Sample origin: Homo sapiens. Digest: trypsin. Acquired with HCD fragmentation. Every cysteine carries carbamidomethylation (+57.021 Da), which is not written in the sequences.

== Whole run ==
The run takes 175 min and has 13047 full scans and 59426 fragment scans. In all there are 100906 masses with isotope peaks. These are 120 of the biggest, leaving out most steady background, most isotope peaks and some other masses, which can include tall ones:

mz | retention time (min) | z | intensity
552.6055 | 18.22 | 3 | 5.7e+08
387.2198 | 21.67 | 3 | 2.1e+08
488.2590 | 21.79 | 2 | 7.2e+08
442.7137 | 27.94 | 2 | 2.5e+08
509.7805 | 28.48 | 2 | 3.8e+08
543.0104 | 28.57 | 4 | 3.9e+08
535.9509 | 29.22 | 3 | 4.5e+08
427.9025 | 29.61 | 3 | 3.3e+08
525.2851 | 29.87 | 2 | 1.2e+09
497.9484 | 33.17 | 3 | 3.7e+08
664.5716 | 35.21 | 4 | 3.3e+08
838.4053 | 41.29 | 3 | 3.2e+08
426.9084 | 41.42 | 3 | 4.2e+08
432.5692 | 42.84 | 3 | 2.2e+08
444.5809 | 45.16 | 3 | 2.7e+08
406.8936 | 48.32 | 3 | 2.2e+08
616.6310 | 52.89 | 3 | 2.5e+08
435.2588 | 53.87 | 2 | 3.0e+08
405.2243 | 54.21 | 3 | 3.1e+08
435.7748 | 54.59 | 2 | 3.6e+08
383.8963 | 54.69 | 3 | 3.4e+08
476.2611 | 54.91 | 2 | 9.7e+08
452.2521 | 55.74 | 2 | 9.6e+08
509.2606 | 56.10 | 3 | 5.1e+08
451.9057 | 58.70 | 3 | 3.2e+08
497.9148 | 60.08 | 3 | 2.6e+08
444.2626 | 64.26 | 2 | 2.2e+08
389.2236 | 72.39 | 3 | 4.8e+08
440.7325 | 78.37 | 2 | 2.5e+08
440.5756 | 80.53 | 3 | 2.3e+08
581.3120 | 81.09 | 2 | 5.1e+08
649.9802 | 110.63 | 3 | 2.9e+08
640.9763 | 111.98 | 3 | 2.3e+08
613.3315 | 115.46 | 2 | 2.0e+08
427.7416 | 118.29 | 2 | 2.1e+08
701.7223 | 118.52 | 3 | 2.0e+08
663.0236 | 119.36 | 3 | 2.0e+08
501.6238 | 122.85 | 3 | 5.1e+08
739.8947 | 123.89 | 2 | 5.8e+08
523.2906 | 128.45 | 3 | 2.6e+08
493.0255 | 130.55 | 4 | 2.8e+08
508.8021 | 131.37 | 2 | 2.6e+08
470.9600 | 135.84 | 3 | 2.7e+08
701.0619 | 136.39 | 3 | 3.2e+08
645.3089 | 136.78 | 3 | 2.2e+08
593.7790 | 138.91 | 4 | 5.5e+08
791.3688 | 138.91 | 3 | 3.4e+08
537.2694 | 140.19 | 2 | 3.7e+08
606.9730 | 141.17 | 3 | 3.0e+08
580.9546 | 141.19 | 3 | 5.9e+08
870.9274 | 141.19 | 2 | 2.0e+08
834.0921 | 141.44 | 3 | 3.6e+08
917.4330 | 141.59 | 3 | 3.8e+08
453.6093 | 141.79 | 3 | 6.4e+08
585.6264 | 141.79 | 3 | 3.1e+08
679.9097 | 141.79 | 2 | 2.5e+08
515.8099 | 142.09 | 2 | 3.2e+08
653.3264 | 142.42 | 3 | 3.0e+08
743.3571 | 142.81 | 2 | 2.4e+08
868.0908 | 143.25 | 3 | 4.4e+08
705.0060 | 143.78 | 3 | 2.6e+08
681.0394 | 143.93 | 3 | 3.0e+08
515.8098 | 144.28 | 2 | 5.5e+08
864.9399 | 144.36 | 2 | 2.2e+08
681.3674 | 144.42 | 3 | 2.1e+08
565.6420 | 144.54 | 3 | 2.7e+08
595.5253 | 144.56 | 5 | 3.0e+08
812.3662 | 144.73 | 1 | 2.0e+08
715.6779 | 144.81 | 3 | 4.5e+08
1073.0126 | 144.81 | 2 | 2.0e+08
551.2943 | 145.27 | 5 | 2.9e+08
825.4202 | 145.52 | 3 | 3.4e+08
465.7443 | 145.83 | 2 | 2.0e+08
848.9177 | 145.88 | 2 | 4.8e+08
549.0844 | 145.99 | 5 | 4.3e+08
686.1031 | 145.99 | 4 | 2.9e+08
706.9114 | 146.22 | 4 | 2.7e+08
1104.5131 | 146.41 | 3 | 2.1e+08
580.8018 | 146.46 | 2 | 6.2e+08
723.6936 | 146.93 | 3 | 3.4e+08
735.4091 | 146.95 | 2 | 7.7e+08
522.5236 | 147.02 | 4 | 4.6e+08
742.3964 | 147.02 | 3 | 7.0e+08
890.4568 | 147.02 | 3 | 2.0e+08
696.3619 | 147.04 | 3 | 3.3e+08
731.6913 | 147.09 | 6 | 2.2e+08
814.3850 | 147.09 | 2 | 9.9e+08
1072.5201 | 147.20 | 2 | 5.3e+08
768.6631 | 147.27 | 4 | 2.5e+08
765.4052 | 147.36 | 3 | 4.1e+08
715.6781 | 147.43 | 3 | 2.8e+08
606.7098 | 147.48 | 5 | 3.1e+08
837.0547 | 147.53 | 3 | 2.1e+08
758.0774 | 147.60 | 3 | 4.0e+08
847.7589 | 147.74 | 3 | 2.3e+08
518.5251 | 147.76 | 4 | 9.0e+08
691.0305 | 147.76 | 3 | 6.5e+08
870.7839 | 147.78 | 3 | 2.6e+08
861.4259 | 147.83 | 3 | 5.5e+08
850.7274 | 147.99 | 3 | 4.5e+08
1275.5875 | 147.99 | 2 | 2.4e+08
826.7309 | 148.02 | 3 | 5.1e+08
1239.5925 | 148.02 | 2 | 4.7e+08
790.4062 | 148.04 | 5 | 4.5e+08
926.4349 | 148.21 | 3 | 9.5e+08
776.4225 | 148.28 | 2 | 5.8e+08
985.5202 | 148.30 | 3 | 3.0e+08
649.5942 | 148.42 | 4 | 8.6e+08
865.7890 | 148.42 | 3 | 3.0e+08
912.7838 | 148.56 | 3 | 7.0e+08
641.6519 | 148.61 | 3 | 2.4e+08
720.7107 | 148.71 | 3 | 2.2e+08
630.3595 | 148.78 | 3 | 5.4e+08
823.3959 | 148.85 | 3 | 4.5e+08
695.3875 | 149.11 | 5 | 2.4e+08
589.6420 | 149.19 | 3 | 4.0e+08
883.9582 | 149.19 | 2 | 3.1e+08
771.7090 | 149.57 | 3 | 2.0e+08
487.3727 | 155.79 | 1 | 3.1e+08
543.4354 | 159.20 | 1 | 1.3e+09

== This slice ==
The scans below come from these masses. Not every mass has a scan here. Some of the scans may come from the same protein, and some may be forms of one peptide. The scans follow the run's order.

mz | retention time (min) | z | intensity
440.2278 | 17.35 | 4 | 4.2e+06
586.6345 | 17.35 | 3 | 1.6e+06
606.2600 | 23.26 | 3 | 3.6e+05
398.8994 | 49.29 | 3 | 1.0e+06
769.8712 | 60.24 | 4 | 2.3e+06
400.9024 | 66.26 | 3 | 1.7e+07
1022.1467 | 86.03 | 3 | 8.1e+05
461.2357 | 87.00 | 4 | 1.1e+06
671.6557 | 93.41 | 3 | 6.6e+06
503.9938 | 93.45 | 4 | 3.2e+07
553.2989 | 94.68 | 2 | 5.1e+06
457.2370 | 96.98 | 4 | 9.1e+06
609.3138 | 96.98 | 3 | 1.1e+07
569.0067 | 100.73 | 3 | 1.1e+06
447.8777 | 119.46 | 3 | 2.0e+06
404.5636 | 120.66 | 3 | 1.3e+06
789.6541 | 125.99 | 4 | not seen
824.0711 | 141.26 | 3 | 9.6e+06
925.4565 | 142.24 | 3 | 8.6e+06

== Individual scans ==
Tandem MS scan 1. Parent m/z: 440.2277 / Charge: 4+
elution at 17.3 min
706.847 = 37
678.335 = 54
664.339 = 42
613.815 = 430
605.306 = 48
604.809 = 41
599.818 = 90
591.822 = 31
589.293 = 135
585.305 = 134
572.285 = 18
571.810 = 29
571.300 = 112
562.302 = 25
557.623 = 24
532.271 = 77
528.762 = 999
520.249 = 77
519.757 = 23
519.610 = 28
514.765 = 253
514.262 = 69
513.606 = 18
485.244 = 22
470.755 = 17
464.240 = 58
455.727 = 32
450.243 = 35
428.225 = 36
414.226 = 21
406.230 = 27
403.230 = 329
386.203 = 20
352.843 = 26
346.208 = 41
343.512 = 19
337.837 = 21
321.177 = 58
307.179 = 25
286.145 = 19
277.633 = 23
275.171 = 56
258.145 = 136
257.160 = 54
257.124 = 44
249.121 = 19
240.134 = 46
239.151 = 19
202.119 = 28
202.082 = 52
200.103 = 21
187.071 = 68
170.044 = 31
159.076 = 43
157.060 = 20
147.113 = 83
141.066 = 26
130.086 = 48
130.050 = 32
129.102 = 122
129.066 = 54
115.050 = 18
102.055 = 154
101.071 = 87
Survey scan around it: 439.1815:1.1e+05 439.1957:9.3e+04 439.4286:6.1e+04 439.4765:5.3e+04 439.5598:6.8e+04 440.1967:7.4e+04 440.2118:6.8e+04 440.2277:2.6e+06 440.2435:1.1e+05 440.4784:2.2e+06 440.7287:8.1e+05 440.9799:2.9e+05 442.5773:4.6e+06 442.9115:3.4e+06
Best match: SNVDRRQAEIGEGAQK
Match confidence: 99%
Matched peaks:
m/z 101.071: imm Q
m/z 102.055: imm E
m/z 129.066: internal GA
m/z 129.102: y1-H2O+
m/z 130.086: y1-NH3+
m/z 147.113: y1+
m/z 159.076: internal GE-CO
m/z 187.071: internal GE
m/z 200.103: internal QA
m/z 202.082: b2+
m/z 202.119: y4++
m/z 257.124: internal GAQ
m/z 257.160: y2-H2O+
m/z 258.145: y2-NH3+
m/z 275.171: y2+
m/z 286.145: y6-H2O++
m/z 346.208: y3+
m/z 352.843: b9+++
m/z 386.203: y4-NH3+
m/z 403.230: y4+
m/z 455.727: b8-NH3++
m/z 464.240: b8++
m/z 485.244: internal NVDR
m/z 514.262: y5-H2O+
m/z 519.610: y14+++
m/z 519.757: b9-H2O++
m/z 520.249: b9-NH3++
m/z 528.762: b9++
m/z 532.271: y5+
m/z 557.623: y15+++
m/z 585.305: b10++
m/z 589.293: y6+
m/z 604.809: b11-H2O++
m/z 605.306: b11-NH3++
m/z 613.815: b11++
m/z 678.335: b12++
m/z 706.847: b13++

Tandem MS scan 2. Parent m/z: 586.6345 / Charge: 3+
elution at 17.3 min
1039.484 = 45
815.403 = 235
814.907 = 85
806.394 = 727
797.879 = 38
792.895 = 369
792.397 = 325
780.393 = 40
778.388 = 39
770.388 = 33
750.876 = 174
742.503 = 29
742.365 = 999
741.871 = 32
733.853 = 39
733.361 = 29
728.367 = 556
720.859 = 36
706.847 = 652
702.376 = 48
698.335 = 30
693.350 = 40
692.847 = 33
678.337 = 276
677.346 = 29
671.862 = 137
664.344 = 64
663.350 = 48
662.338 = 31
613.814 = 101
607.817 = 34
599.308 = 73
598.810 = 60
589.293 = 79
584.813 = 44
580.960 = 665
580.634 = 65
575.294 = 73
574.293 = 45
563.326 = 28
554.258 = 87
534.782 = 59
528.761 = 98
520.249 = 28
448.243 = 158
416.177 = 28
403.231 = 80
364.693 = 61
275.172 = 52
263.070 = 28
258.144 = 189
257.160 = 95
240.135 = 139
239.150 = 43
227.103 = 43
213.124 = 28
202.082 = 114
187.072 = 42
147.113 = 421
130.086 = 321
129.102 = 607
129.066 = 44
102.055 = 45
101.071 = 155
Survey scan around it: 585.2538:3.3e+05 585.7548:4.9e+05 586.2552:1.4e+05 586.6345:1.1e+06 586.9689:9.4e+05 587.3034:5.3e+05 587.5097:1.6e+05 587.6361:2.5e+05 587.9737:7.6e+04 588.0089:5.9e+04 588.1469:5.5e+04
The same neutral mass as scan 1, at another charge and at about the same time. Recurring here: that scan's b9++, b11++, b12++, b13++, y1+, y2+, y4+ and y6+.
Best match: SNVDRRQAEIGEGAQK
Match confidence: 99%
Matched peaks:
m/z 101.071: imm Q
m/z 102.055: imm E
m/z 129.066: internal GA
m/z 129.102: y1-H2O+
m/z 130.086: y1-NH3+
m/z 147.113: y1+
m/z 187.072: internal GE
m/z 202.082: b2+
m/z 257.160: y2-H2O+
m/z 258.144: y2-NH3+
m/z 275.172: y2+
m/z 364.693: b6++
m/z 403.231: y4+
m/z 416.177: b4+
m/z 520.249: b9-NH3++
m/z 528.761: b9++
m/z 580.634: p-H2O+++
m/z 580.960: p-NH3+++
m/z 589.293: y6+
m/z 613.814: b11++
m/z 663.350: y12-NH3++
m/z 671.862: y12++
m/z 678.337: b12++
m/z 698.335: b13-NH3++
m/z 702.376: y7+
m/z 706.847: b13++
m/z 720.859: y13-NH3++
m/z 733.361: b14-H2O++
m/z 733.853: b14-NH3++
m/z 742.365: b14++
m/z 797.879: b15-NH3++
m/z 806.394: b15++
m/z 1039.484: b9-NH3+

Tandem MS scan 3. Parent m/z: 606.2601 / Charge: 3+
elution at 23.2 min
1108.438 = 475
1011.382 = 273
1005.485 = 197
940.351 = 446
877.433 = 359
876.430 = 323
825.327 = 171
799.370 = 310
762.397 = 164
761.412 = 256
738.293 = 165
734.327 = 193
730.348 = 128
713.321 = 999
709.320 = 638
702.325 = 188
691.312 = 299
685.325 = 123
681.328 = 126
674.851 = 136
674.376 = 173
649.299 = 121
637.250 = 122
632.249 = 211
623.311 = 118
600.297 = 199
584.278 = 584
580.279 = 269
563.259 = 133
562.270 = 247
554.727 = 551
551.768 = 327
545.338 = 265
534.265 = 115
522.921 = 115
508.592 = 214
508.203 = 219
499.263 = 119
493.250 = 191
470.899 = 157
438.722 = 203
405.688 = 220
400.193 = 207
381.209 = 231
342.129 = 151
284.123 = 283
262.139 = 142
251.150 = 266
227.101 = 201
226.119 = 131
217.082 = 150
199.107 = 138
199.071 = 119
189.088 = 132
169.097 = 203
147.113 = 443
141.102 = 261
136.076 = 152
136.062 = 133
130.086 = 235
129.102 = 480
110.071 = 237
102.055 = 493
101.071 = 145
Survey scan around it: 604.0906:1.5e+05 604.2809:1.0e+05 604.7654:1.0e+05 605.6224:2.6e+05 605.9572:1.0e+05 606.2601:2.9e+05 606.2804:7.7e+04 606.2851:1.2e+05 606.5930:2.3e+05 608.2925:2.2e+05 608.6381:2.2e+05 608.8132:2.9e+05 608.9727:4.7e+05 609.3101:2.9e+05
Best match: IHGANSEPADSTEMDDK
Match confidence: 99%
Matched peaks:
m/z 102.055: imm E
m/z 110.071: imm H
m/z 129.102: y1-H2O+
m/z 130.086: y1-NH3+
m/z 147.113: y1+
m/z 189.088: y3++
m/z 251.150: b2+
m/z 262.139: y2+
m/z 284.123: internal PAD
m/z 493.250: b5+
m/z 508.203: y4+
m/z 554.727: y10++
m/z 562.270: b6-H2O+
m/z 563.259: b6-NH3+
m/z 580.279: b6+
m/z 637.250: y5+
m/z 681.328: a7+
m/z 691.312: b7-H2O+
m/z 709.320: b7+
m/z 738.293: y6+
m/z 825.327: y7+
m/z 940.351: y8+
m/z 1011.382: y9+
m/z 1108.438: y10+

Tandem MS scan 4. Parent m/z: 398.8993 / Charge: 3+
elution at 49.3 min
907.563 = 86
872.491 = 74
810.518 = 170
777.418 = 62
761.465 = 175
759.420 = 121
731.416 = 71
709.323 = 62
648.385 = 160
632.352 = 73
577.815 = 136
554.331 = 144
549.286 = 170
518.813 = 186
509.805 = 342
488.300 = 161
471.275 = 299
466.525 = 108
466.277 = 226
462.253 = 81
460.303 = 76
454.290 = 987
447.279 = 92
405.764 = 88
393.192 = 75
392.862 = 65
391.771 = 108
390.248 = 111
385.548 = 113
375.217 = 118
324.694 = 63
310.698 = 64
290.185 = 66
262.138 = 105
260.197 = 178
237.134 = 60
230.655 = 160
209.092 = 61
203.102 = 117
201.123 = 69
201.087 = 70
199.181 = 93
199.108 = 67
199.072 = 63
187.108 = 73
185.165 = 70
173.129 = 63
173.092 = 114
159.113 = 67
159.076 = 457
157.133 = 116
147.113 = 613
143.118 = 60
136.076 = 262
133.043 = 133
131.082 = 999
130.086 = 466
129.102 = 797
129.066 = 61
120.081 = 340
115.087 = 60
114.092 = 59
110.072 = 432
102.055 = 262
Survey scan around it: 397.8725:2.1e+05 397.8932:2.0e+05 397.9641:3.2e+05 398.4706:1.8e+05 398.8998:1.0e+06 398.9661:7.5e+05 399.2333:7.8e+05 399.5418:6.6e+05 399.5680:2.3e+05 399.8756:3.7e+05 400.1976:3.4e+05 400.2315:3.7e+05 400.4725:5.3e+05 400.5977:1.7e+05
Best match: SAEPPRSPLLK
Match confidence: 99%
Matched peaks:
m/z 102.055: imm E
m/z 129.102: y1-H2O+
m/z 130.086: y1-NH3+
m/z 131.082: a2+
m/z 147.113: y1+
m/z 159.076: b2+
m/z 173.092: internal AE-CO
m/z 201.087: internal AE
m/z 260.197: y2+
m/z 405.764: y7++
m/z 454.290: y8++
m/z 509.805: y9-H2O++
m/z 518.813: y9++
m/z 554.331: y10++
m/z 648.385: internal PPRSPL
m/z 810.518: y7+
m/z 907.563: y8+
Probable second peptide in the scan: FRAICSSIDK, charge 3, m/z 399.54; its peaks: y2+ 262.138, b3+ 375.217, y4+ 462.253, b4+ 488.300, y5+ 549.286, y6+ 709.323

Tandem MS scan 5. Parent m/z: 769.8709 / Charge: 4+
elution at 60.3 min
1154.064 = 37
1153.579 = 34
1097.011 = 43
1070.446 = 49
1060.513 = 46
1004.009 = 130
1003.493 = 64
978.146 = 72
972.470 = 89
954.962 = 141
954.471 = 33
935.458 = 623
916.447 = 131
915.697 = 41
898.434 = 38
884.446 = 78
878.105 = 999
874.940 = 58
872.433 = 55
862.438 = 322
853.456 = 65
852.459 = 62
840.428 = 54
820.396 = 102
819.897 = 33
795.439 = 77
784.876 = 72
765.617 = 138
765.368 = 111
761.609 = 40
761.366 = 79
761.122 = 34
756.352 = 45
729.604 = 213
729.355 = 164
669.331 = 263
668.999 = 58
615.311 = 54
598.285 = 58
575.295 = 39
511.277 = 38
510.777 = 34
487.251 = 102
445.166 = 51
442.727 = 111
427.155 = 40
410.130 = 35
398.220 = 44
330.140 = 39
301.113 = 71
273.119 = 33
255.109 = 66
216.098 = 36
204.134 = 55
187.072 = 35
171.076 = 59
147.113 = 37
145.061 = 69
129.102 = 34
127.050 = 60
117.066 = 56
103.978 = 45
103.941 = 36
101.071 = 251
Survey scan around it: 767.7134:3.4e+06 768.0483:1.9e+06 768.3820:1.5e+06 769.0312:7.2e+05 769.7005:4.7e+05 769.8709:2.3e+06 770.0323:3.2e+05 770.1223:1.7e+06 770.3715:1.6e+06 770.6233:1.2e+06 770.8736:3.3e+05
Best match: GSQGDP[+15.9949]GRP[+15.9949]GEP[+15.9949]GLP[+15.9949]GARGLTGNP[+15.9949]GVQGPEGK
Match confidence: 35%
Alternatives: other, 65%
Matched peaks:
m/z 101.071: imm Q
m/z 117.066: a2+
m/z 127.050: b2-H2O+
m/z 129.102: y1-H2O+
m/z 145.061: b2+
m/z 147.113: y1+
m/z 171.076: internal P[+15.9949]G
m/z 187.072: internal GE
m/z 204.134: y2+
m/z 216.098: internal SQ
m/z 255.109: b3-H2O+
m/z 273.119: b3+
m/z 301.113: internal QGD
m/z 330.140: b4+
m/z 427.155: b5-H2O+
m/z 442.727: y9++
m/z 445.166: b5+
m/z 487.251: y5+
m/z 575.295: y18+++
m/z 598.285: y6-NH3+
m/z 615.311: y6+
m/z 765.368: p-H2O++++
m/z 765.617: p-NH3++++
m/z 840.428: y26+++
m/z 862.438: y18++
m/z 878.105: y27+++
m/z 884.446: y9+
m/z 916.447: y28+++
m/z 935.458: y29+++
m/z 978.146: y30+++
m/z 1004.009: y21++
m/z 1070.446: b11+
m/z 1097.011: b23++
m/z 1153.579: y24++

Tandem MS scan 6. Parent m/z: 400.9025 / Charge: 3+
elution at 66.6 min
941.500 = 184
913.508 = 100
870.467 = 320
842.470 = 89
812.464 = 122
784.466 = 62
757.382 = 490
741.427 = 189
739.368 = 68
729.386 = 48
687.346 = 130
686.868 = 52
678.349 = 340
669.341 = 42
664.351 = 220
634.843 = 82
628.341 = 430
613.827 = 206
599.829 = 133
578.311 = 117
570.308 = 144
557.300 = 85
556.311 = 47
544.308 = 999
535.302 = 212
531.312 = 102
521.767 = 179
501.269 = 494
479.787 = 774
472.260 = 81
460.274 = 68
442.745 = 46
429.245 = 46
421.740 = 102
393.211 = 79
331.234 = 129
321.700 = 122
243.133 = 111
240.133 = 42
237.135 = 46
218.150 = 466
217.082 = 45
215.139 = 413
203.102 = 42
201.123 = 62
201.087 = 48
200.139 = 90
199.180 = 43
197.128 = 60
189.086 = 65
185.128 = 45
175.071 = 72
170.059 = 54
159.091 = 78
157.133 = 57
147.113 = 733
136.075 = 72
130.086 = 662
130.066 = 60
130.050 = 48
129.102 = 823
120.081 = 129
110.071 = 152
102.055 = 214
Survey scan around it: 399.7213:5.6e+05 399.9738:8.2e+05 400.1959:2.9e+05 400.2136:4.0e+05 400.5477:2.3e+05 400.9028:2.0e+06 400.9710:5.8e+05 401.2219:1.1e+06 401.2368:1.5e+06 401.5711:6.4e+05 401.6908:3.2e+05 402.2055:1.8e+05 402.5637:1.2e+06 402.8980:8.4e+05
Best match: LESRALAEIAK
Match confidence: 99%
Matched peaks:
m/z 102.055: imm E
m/z 129.102: y1-H2O+
m/z 130.086: y1-NH3+
m/z 147.113: y1+
m/z 157.133: internal AL-CO
m/z 185.128: internal AL
m/z 189.086: internal ES-CO
m/z 200.139: y2-H2O+
m/z 201.087: internal AE
m/z 201.123: y2-NH3+
m/z 215.139: a2+
m/z 217.082: internal ES
m/z 218.150: y2+
m/z 243.133: b2+
m/z 331.234: y3+
m/z 460.274: y4+
m/z 479.787: y9++
m/z 531.312: y5+
m/z 535.302: y10-H2O++
m/z 544.308: y10++
m/z 557.300: b5+
m/z 741.427: b7+
m/z 842.470: a8+
m/z 870.467: b8+

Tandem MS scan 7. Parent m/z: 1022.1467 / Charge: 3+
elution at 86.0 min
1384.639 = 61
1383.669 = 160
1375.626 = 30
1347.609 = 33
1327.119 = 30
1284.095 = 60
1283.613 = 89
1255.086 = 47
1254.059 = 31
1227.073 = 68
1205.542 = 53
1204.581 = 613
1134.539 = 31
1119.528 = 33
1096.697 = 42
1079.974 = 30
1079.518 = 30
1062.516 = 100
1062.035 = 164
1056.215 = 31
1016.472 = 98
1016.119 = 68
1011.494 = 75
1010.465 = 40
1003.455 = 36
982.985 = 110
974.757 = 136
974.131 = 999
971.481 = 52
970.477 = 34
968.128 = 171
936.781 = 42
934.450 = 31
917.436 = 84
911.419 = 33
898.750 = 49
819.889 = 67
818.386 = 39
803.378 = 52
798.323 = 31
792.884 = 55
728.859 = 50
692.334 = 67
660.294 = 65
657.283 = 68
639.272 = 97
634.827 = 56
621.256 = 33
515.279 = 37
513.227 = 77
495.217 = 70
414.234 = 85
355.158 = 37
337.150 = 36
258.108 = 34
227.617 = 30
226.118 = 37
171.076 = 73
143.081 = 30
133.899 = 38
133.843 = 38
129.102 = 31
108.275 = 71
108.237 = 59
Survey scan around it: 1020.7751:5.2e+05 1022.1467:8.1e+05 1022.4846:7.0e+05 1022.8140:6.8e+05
Best match: GSP[+15.9949]GPSGTP[+15.9949]GDTGPP[+15.9949]GLQGMP[+15.9949]GERGIAGTP[+15.9949]GPK
Match confidence: 35%
Alternatives: other, 65%
Matched peaks:
m/z 129.102: y1-H2O+
m/z 258.108: b3+
m/z 355.158: internal SP[+15.9949]GP
m/z 414.234: y4+
m/z 513.227: internal P[+15.9949]GPSGT
m/z 515.279: y5+
m/z 634.827: y13++
m/z 639.272: b8-H2O+
m/z 657.283: b8+
m/z 728.859: y15++
m/z 792.884: y16++
m/z 934.450: y19++
m/z 982.985: y20++
m/z 1011.494: y21++
m/z 1016.119: p-H2O+++
m/z 1016.472: p-NH3+++
m/z 1062.035: y22++
m/z 1119.528: y23++
m/z 1204.581: y25++
m/z 1255.086: y26++
m/z 1283.613: y27++
m/z 1327.119: y28++
m/z 1375.626: y29++

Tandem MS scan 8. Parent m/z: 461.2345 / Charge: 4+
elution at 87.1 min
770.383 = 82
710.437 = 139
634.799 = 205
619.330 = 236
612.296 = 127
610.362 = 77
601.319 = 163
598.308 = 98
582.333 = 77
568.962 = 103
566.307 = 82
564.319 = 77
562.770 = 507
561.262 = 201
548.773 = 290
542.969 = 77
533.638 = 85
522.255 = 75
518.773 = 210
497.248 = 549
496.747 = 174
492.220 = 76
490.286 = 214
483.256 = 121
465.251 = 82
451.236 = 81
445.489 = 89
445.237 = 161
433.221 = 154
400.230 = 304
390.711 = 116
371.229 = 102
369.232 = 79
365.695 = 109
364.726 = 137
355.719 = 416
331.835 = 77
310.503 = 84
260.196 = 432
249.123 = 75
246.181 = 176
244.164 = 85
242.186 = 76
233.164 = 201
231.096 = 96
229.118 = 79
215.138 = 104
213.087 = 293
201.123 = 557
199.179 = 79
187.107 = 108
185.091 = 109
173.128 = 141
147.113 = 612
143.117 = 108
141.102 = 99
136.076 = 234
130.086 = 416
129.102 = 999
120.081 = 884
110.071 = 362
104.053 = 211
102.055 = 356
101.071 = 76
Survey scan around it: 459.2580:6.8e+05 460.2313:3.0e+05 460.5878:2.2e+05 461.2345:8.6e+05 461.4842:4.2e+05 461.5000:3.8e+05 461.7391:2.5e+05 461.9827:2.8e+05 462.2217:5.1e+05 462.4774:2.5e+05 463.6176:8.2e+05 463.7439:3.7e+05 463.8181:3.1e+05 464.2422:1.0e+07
Best match: M[+15.9949]IREYRQMVETELK
Match confidence: 98%
Matched peaks:
m/z 101.071: imm Q
m/z 102.055: imm E
m/z 104.053: imm M
m/z 129.102: y1-H2O+
m/z 130.086: y1-NH3+
m/z 136.076: imm Y
m/z 147.113: y1+
m/z 242.186: y2-H2O+
m/z 260.196: y2+
m/z 331.835: b7+++
m/z 371.229: y3-H2O+
m/z 433.221: b6++
m/z 445.237: p-CH4SO++++
m/z 445.489: p-CH4SO++++ isotope
m/z 490.286: y4+
m/z 497.248: b7++
m/z 562.770: b8++
m/z 601.319: y5-H2O+
m/z 612.296: b9++
m/z 619.330: y5+

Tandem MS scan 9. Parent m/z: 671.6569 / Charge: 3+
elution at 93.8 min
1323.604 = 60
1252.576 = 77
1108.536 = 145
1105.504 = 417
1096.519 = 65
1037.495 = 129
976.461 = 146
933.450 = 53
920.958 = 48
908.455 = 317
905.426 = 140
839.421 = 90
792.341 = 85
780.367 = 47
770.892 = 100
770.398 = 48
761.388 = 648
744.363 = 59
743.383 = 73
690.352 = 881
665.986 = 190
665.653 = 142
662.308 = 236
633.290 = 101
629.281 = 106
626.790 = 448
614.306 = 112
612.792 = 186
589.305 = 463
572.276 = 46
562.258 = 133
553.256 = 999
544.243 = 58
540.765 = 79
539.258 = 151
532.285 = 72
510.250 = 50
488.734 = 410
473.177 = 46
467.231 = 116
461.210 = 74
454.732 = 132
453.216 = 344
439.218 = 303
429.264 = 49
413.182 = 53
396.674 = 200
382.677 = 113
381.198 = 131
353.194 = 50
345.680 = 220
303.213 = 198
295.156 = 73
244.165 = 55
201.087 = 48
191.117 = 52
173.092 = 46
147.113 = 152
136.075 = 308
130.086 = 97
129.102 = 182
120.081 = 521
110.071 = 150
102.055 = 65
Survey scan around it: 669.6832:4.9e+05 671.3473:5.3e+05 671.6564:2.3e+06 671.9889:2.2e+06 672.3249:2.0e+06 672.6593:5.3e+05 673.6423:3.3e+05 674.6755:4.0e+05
Best match: GDYHRYLAEFATGNDRK
Match confidence: 99%
Matched peaks:
m/z 102.055: imm E
m/z 110.071: imm H
m/z 120.081: imm F
m/z 129.102: y1-H2O+
m/z 130.086: y1-NH3+
m/z 136.075: imm Y
m/z 147.113: y1+
m/z 173.092: internal AT
m/z 201.087: internal AE
m/z 295.156: y5++
m/z 303.213: y2+
m/z 345.680: y6++
m/z 381.198: y7++
m/z 396.674: b6++
m/z 453.216: b7++
m/z 454.732: y8++
m/z 473.177: b4+
m/z 488.734: b8++
m/z 510.250: y9-H2O++
m/z 532.285: y4+
m/z 553.256: b9++
m/z 572.276: y5-NH3+
m/z 589.305: y5+
m/z 614.306: y15+++
m/z 626.790: b10++
m/z 629.281: b5+
m/z 662.308: b11++
m/z 665.653: p-H2O+++
m/z 665.986: p-NH3+++
m/z 690.352: y6+
m/z 743.383: y7-H2O+
m/z 744.363: y7-NH3+
m/z 761.388: y7+
m/z 770.892: y13++
m/z 792.341: b6+
m/z 839.421: y14++
m/z 905.426: b7+
m/z 908.455: y8+
m/z 920.958: y15++
m/z 976.461: b8+
m/z 1037.495: y9+
m/z 1105.504: b9+
m/z 1108.536: y10+
m/z 1252.576: b10+
m/z 1323.604: b11+

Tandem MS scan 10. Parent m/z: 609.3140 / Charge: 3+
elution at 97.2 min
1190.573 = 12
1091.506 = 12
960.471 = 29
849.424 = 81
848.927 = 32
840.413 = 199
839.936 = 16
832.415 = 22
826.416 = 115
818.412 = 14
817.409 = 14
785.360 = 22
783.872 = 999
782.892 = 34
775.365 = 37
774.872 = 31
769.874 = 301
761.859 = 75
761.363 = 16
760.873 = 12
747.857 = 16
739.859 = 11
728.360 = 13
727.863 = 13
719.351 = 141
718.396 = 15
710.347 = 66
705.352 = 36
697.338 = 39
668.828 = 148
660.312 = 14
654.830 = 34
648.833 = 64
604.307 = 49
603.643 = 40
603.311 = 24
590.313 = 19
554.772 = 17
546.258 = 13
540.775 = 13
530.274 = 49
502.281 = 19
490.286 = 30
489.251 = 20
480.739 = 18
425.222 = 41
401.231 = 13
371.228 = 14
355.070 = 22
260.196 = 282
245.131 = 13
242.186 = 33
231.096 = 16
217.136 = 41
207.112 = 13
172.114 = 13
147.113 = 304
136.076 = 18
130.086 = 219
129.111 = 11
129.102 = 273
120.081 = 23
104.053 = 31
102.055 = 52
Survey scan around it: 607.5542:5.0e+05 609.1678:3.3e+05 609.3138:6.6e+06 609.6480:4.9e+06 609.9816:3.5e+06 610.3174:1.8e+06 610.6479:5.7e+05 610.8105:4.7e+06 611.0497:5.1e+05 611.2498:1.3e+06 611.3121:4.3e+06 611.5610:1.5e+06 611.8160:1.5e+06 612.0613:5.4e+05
Compared with scan 8, the neutral mass is about 15.99 Da lighter. Shared peaks include that scan's y1+, y2+ and y4+. Shifted by that mass, divided by the ion's charge: that scan's b6++ to 425.222, b7++ to 489.251, b8++ to 554.772, b9++ to 604.307.
Best match: MIREYRQMVETELK
Match confidence: 99%
Matched peaks:
m/z 102.055: imm E
m/z 104.053: imm M
m/z 129.102: y1-H2O+
m/z 130.086: y1-NH3+
m/z 136.076: imm Y
m/z 147.113: y1+
m/z 217.136: a2+
m/z 231.096: internal ET
m/z 242.186: y2-H2O+
m/z 245.131: b2+
m/z 260.196: y2+
m/z 371.228: y3-H2O+
m/z 401.231: b3+
m/z 425.222: b6++
m/z 480.739: b7-NH3++
m/z 489.251: b7++
m/z 490.286: y4+
m/z 502.281: a4+
m/z 530.274: b4+
m/z 546.258: b8-NH3++
m/z 554.772: b8++
m/z 603.311: p-H2O+++
m/z 603.643: p-NH3+++
m/z 604.307: b9++
m/z 648.833: y10++
m/z 660.312: b10-NH3++
m/z 668.828: b10++
m/z 710.347: b11-H2O++
m/z 718.396: y6+
m/z 719.351: b11++
m/z 774.872: b12-H2O++
m/z 775.365: b12-NH3++
m/z 782.892: y12-NH3++
m/z 783.872: b12++
m/z 832.415: b6-NH3+
m/z 840.413: b13++
m/z 960.471: b7-NH3+
m/z 1091.506: b8-NH3+
m/z 1190.573: b9-NH3+

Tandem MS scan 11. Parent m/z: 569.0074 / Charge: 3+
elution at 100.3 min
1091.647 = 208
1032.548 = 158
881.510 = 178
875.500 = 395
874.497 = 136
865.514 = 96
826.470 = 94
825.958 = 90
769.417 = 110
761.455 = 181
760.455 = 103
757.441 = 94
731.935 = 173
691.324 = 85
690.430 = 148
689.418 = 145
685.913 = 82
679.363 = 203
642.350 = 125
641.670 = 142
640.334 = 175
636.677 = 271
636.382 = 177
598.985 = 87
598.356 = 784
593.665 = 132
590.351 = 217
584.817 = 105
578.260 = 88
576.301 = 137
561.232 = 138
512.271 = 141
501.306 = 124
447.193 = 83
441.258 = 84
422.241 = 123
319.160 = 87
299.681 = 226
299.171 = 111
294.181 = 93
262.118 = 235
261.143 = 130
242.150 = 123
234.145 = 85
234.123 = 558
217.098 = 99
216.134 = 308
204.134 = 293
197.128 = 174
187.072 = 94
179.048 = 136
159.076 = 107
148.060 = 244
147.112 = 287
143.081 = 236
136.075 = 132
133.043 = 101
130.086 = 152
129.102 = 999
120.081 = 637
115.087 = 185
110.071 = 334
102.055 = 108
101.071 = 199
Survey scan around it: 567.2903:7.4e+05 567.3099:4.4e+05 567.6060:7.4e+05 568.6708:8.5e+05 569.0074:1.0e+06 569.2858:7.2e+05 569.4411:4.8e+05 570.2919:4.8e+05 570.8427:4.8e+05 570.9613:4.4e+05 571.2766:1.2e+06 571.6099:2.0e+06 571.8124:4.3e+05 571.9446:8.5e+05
Best match: AAVGVSKPLPSVPPSIGK with an M+1 precursor
Match confidence: 99%
Matched peaks:
m/z 115.087: a2+
m/z 129.102: y1-H2O+
m/z 130.086: y1-NH3+
m/z 143.081: b2+
m/z 147.112: y1+
m/z 204.134: y2+
m/z 242.150: b3+
m/z 294.181: internal VPP
m/z 299.171: b4+
m/z 299.681: y6++
m/z 441.258: y9++
m/z 501.306: y5+
m/z 598.356: y6+
m/z 731.935: y15++
m/z 881.510: y9+
m/z 1091.647: y11+

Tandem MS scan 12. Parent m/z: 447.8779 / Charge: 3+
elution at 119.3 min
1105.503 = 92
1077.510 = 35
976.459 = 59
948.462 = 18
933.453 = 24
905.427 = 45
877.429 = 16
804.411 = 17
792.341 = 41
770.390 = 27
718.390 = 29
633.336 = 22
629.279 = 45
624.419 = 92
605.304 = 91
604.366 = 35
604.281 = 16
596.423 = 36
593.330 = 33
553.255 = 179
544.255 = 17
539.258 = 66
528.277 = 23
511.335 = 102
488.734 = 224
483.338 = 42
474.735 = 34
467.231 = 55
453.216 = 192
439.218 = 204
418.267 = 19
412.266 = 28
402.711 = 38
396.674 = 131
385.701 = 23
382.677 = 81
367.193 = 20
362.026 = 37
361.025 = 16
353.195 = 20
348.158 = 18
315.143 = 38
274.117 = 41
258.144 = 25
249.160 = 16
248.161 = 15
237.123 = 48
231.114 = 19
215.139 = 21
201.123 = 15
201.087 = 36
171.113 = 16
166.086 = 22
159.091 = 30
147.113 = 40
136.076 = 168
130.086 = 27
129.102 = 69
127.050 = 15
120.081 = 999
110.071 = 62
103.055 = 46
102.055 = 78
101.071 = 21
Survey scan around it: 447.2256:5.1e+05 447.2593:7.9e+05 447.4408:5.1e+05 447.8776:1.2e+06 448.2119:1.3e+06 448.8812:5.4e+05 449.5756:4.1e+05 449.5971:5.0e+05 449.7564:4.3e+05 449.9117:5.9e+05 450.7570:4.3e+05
Against scan 9, this peptide measures about 671.34 Da lighter. Shared peaks include scan 9's b6+, b6++, b7+, b7++, b8+, b8++, b9+ and b9++. Shifted by that mass: scan 9's y8+ to 237.123 (y2+ here).
Best match: GDYHRYLAEFA
Match confidence: 98%
Matched peaks:
m/z 102.055: imm E
m/z 110.071: imm H
m/z 120.081: imm F
m/z 136.076: imm Y
m/z 201.087: internal AE
m/z 237.123: y2+
m/z 315.143: b5++
m/z 348.158: y3-H2O+
m/z 396.674: b6++
m/z 453.216: b7++
m/z 488.734: b8++
m/z 544.255: b9-H2O++
m/z 553.255: b9++
m/z 629.279: b5+
m/z 792.341: b6+
m/z 877.429: a7+
m/z 905.427: b7+
m/z 948.462: a8+
m/z 976.459: b8+
m/z 1077.510: a9+
m/z 1105.503: b9+

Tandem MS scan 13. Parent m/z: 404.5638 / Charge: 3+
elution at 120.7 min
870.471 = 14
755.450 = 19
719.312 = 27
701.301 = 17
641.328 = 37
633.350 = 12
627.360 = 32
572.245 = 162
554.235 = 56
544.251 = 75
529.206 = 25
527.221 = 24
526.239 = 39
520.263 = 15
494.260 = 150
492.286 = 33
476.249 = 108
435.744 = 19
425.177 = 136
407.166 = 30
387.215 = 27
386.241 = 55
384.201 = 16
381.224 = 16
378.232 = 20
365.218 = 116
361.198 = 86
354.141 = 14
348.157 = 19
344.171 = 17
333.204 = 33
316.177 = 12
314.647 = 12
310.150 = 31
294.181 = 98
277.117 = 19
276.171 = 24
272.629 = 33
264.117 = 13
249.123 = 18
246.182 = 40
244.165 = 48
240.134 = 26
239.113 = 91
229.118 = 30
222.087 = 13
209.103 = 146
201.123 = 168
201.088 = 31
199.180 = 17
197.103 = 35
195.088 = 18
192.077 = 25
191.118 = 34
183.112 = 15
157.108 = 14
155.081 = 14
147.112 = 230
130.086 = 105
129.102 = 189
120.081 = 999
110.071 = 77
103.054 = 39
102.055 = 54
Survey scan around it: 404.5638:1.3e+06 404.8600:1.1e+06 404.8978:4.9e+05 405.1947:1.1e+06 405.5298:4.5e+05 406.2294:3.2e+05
Best match: DLIDKFVHPK
Match confidence: 99%
Matched peaks:
m/z 110.071: imm H
m/z 120.081: imm F
m/z 129.102: y1-H2O+
m/z 130.086: y1-NH3+
m/z 147.112: y1+
m/z 191.118: y3++
m/z 201.123: a2+
m/z 229.118: b2+
m/z 244.165: y2+
m/z 276.171: internal KF
m/z 378.232: y6++
m/z 381.224: y3+
m/z 384.201: internal FVH
m/z 435.744: y7++
m/z 476.249: b8-NH3++
m/z 492.286: y8++
m/z 627.360: y5+
m/z 755.450: y6+

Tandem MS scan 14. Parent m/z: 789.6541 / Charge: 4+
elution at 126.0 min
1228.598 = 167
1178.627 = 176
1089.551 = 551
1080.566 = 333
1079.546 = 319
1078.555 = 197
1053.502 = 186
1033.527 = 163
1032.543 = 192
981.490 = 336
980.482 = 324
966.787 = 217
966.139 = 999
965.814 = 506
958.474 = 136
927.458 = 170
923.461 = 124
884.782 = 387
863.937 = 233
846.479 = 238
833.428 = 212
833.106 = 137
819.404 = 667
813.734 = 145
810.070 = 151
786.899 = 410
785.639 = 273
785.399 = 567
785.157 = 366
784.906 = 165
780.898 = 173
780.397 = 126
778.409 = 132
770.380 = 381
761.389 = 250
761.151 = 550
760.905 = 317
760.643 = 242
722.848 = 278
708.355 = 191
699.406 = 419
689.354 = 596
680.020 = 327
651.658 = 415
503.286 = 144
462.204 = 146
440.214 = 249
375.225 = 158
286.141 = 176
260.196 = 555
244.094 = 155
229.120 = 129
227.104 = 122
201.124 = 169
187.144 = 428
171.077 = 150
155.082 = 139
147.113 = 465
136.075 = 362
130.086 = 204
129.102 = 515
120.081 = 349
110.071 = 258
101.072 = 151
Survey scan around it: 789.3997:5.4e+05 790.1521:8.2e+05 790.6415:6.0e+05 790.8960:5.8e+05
Best match: DSMERAAARQQSIKPGPELGGEFPVQDLK with an M+1 precursor
Match confidence: 90%
Matched peaks:
m/z 101.072: imm Q
m/z 120.081: imm F
m/z 129.102: y1-H2O+
m/z 130.086: y1-NH3+
m/z 147.113: y1+
m/z 155.082: internal PG
m/z 201.124: internal SI
m/z 227.104: internal PE
m/z 229.120: internal DL
m/z 244.094: internal QD
m/z 260.196: y2+
m/z 375.225: y3+
m/z 440.214: internal PVQD
m/z 503.286: y4+
m/z 651.658: b18+++
m/z 689.354: b19+++
m/z 699.406: y6+
m/z 708.355: b20+++
m/z 722.848: b13++
m/z 760.643: y28++++
m/z 770.380: b22+++
m/z 784.906: p-H2O++++
m/z 785.157: p-NH3++++
m/z 786.899: b14++
m/z 819.404: b23+++
m/z 846.479: y7+
m/z 863.937: b16++
m/z 884.782: b25+++
m/z 927.458: b26+++
m/z 958.474: y8-NH3+
m/z 965.814: b27+++
m/z 1032.543: y9+
m/z 1033.527: b19++
m/z 1089.551: y10+
m/z 1228.598: b23++

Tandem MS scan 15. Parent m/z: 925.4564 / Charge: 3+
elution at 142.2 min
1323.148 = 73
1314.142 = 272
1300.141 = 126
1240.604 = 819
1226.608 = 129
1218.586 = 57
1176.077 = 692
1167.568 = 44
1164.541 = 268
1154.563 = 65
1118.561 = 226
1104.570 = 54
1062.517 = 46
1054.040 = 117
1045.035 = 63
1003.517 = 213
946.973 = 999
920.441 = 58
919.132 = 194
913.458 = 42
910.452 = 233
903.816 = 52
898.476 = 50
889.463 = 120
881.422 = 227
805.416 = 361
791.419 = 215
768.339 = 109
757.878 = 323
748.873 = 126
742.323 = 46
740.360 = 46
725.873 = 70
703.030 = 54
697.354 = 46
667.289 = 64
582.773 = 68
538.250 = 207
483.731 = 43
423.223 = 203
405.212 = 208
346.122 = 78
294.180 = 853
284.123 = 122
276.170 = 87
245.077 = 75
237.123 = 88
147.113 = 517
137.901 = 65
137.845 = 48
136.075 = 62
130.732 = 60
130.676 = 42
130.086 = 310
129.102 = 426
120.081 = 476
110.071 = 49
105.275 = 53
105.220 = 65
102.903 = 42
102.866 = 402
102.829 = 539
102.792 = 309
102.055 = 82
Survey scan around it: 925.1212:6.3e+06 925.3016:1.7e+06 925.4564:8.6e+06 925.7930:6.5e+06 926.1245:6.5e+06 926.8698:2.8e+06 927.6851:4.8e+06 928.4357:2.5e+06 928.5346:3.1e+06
Best match: TYTQRCRLFVGNLPADITEDEFK with an M+1 precursor
Match confidence: 99%
Matched peaks:
m/z 102.055: imm E
m/z 120.081: imm F
m/z 129.102: y1-H2O+
m/z 130.086: y1-NH3+
m/z 136.075: imm Y
m/z 147.113: y1+
m/z 237.123: a2+
m/z 245.077: internal ED
m/z 276.170: y2-H2O+
m/z 284.123: internal PAD
m/z 294.180: y2+
m/z 346.122: internal TED
m/z 405.212: y3-H2O+
m/z 423.223: y3+
m/z 483.731: b7++
m/z 538.250: y4+
m/z 582.773: y10++
m/z 667.289: y5+
m/z 740.360: b12-NH3++
m/z 748.873: b12++
m/z 768.339: y6+
m/z 805.416: b13++
m/z 881.422: y7+
m/z 889.463: b15++
m/z 946.973: b16++
m/z 1003.517: b17++
m/z 1045.035: b18-H2O++
m/z 1054.040: b18++
m/z 1062.517: y18++
m/z 1118.561: b19++
m/z 1164.541: y10+
m/z 1167.568: b20-NH3++
m/z 1176.077: b20++
m/z 1226.608: b9+
m/z 1240.604: b21++

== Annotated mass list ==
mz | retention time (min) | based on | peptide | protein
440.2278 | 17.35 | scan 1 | SNVDRRQAEIGEGAQK | a variant or close relative of MADD
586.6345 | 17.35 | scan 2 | SNVDRRQAEIGEGAQK | a variant or close relative of MADD
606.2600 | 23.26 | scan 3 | IHGANSEPADSTEMDDK | MADD
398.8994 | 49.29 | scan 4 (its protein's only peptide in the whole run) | SAEPPRSPLLK | MAST4 (or a close relative) (rests on one peptide)
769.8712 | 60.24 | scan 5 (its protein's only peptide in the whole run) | GSQGDP[+15.9949]GRP[+15.9949]GEP[+15.9949]GLP[+15.9949]GARGLTGNP[+15.9949]GVQGPEGK (only a guess) | COL5A2, if the peptide is right (rests on one peptide)
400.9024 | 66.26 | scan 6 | LESRALAEIAK | SFPQ
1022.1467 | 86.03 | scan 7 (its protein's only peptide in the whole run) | GSP[+15.9949]GPSGTP[+15.9949]GDTGPP[+15.9949]GLQGMP[+15.9949]GERGIAGTP[+15.9949]GPK (only a guess) | COL5A2, if the peptide is right (rests on one peptide)
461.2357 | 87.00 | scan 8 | M[+15.9949]IREYRQMVETELK | YWHAE
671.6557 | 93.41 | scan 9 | GDYHRYLAEFATGNDRK | YWHAE
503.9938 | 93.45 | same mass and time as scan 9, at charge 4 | GDYHRYLAEFATGNDRK | YWHAE
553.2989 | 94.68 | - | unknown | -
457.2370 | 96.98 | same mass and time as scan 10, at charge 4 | MIREYRQMVETELK | YWHAE
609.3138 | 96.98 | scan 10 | MIREYRQMVETELK | YWHAE
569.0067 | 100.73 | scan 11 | AAVGVSKPLPSVPPSIGK with an M+1 precursor | MADD
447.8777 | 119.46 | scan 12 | GDYHRYLAEFA | YWHAE
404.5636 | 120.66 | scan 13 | DLIDKFVHPK | FARS2
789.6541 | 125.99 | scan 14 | DSMERAAARQQSIKPGPELGGEFPVQDLK with an M+1 precursor | MADD
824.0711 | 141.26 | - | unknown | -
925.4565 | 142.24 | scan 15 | TYTQRCRLFVGNLPADITEDEFK with an M+1 precursor | SFPQ

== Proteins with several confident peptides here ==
- Scans 1, 2, 3, 11 and 14: 4 peptides of MAP kinase-activating death domain protein (MADD, Q8WXG6) or of its close relatives.
- Scans 6 and 15: 2 peptides of Splicing factor, proline- and glutamine-rich (SFPQ, P23246). These scans cover residues 292-314 and 339-349 of its 707 residues.
- Scans 8, 9, 10 and 12: 3 peptides of 14-3-3 protein epsilon (YWHAE, P62258). These scans cover residues 81-94 and 126-142 of its 255 residues.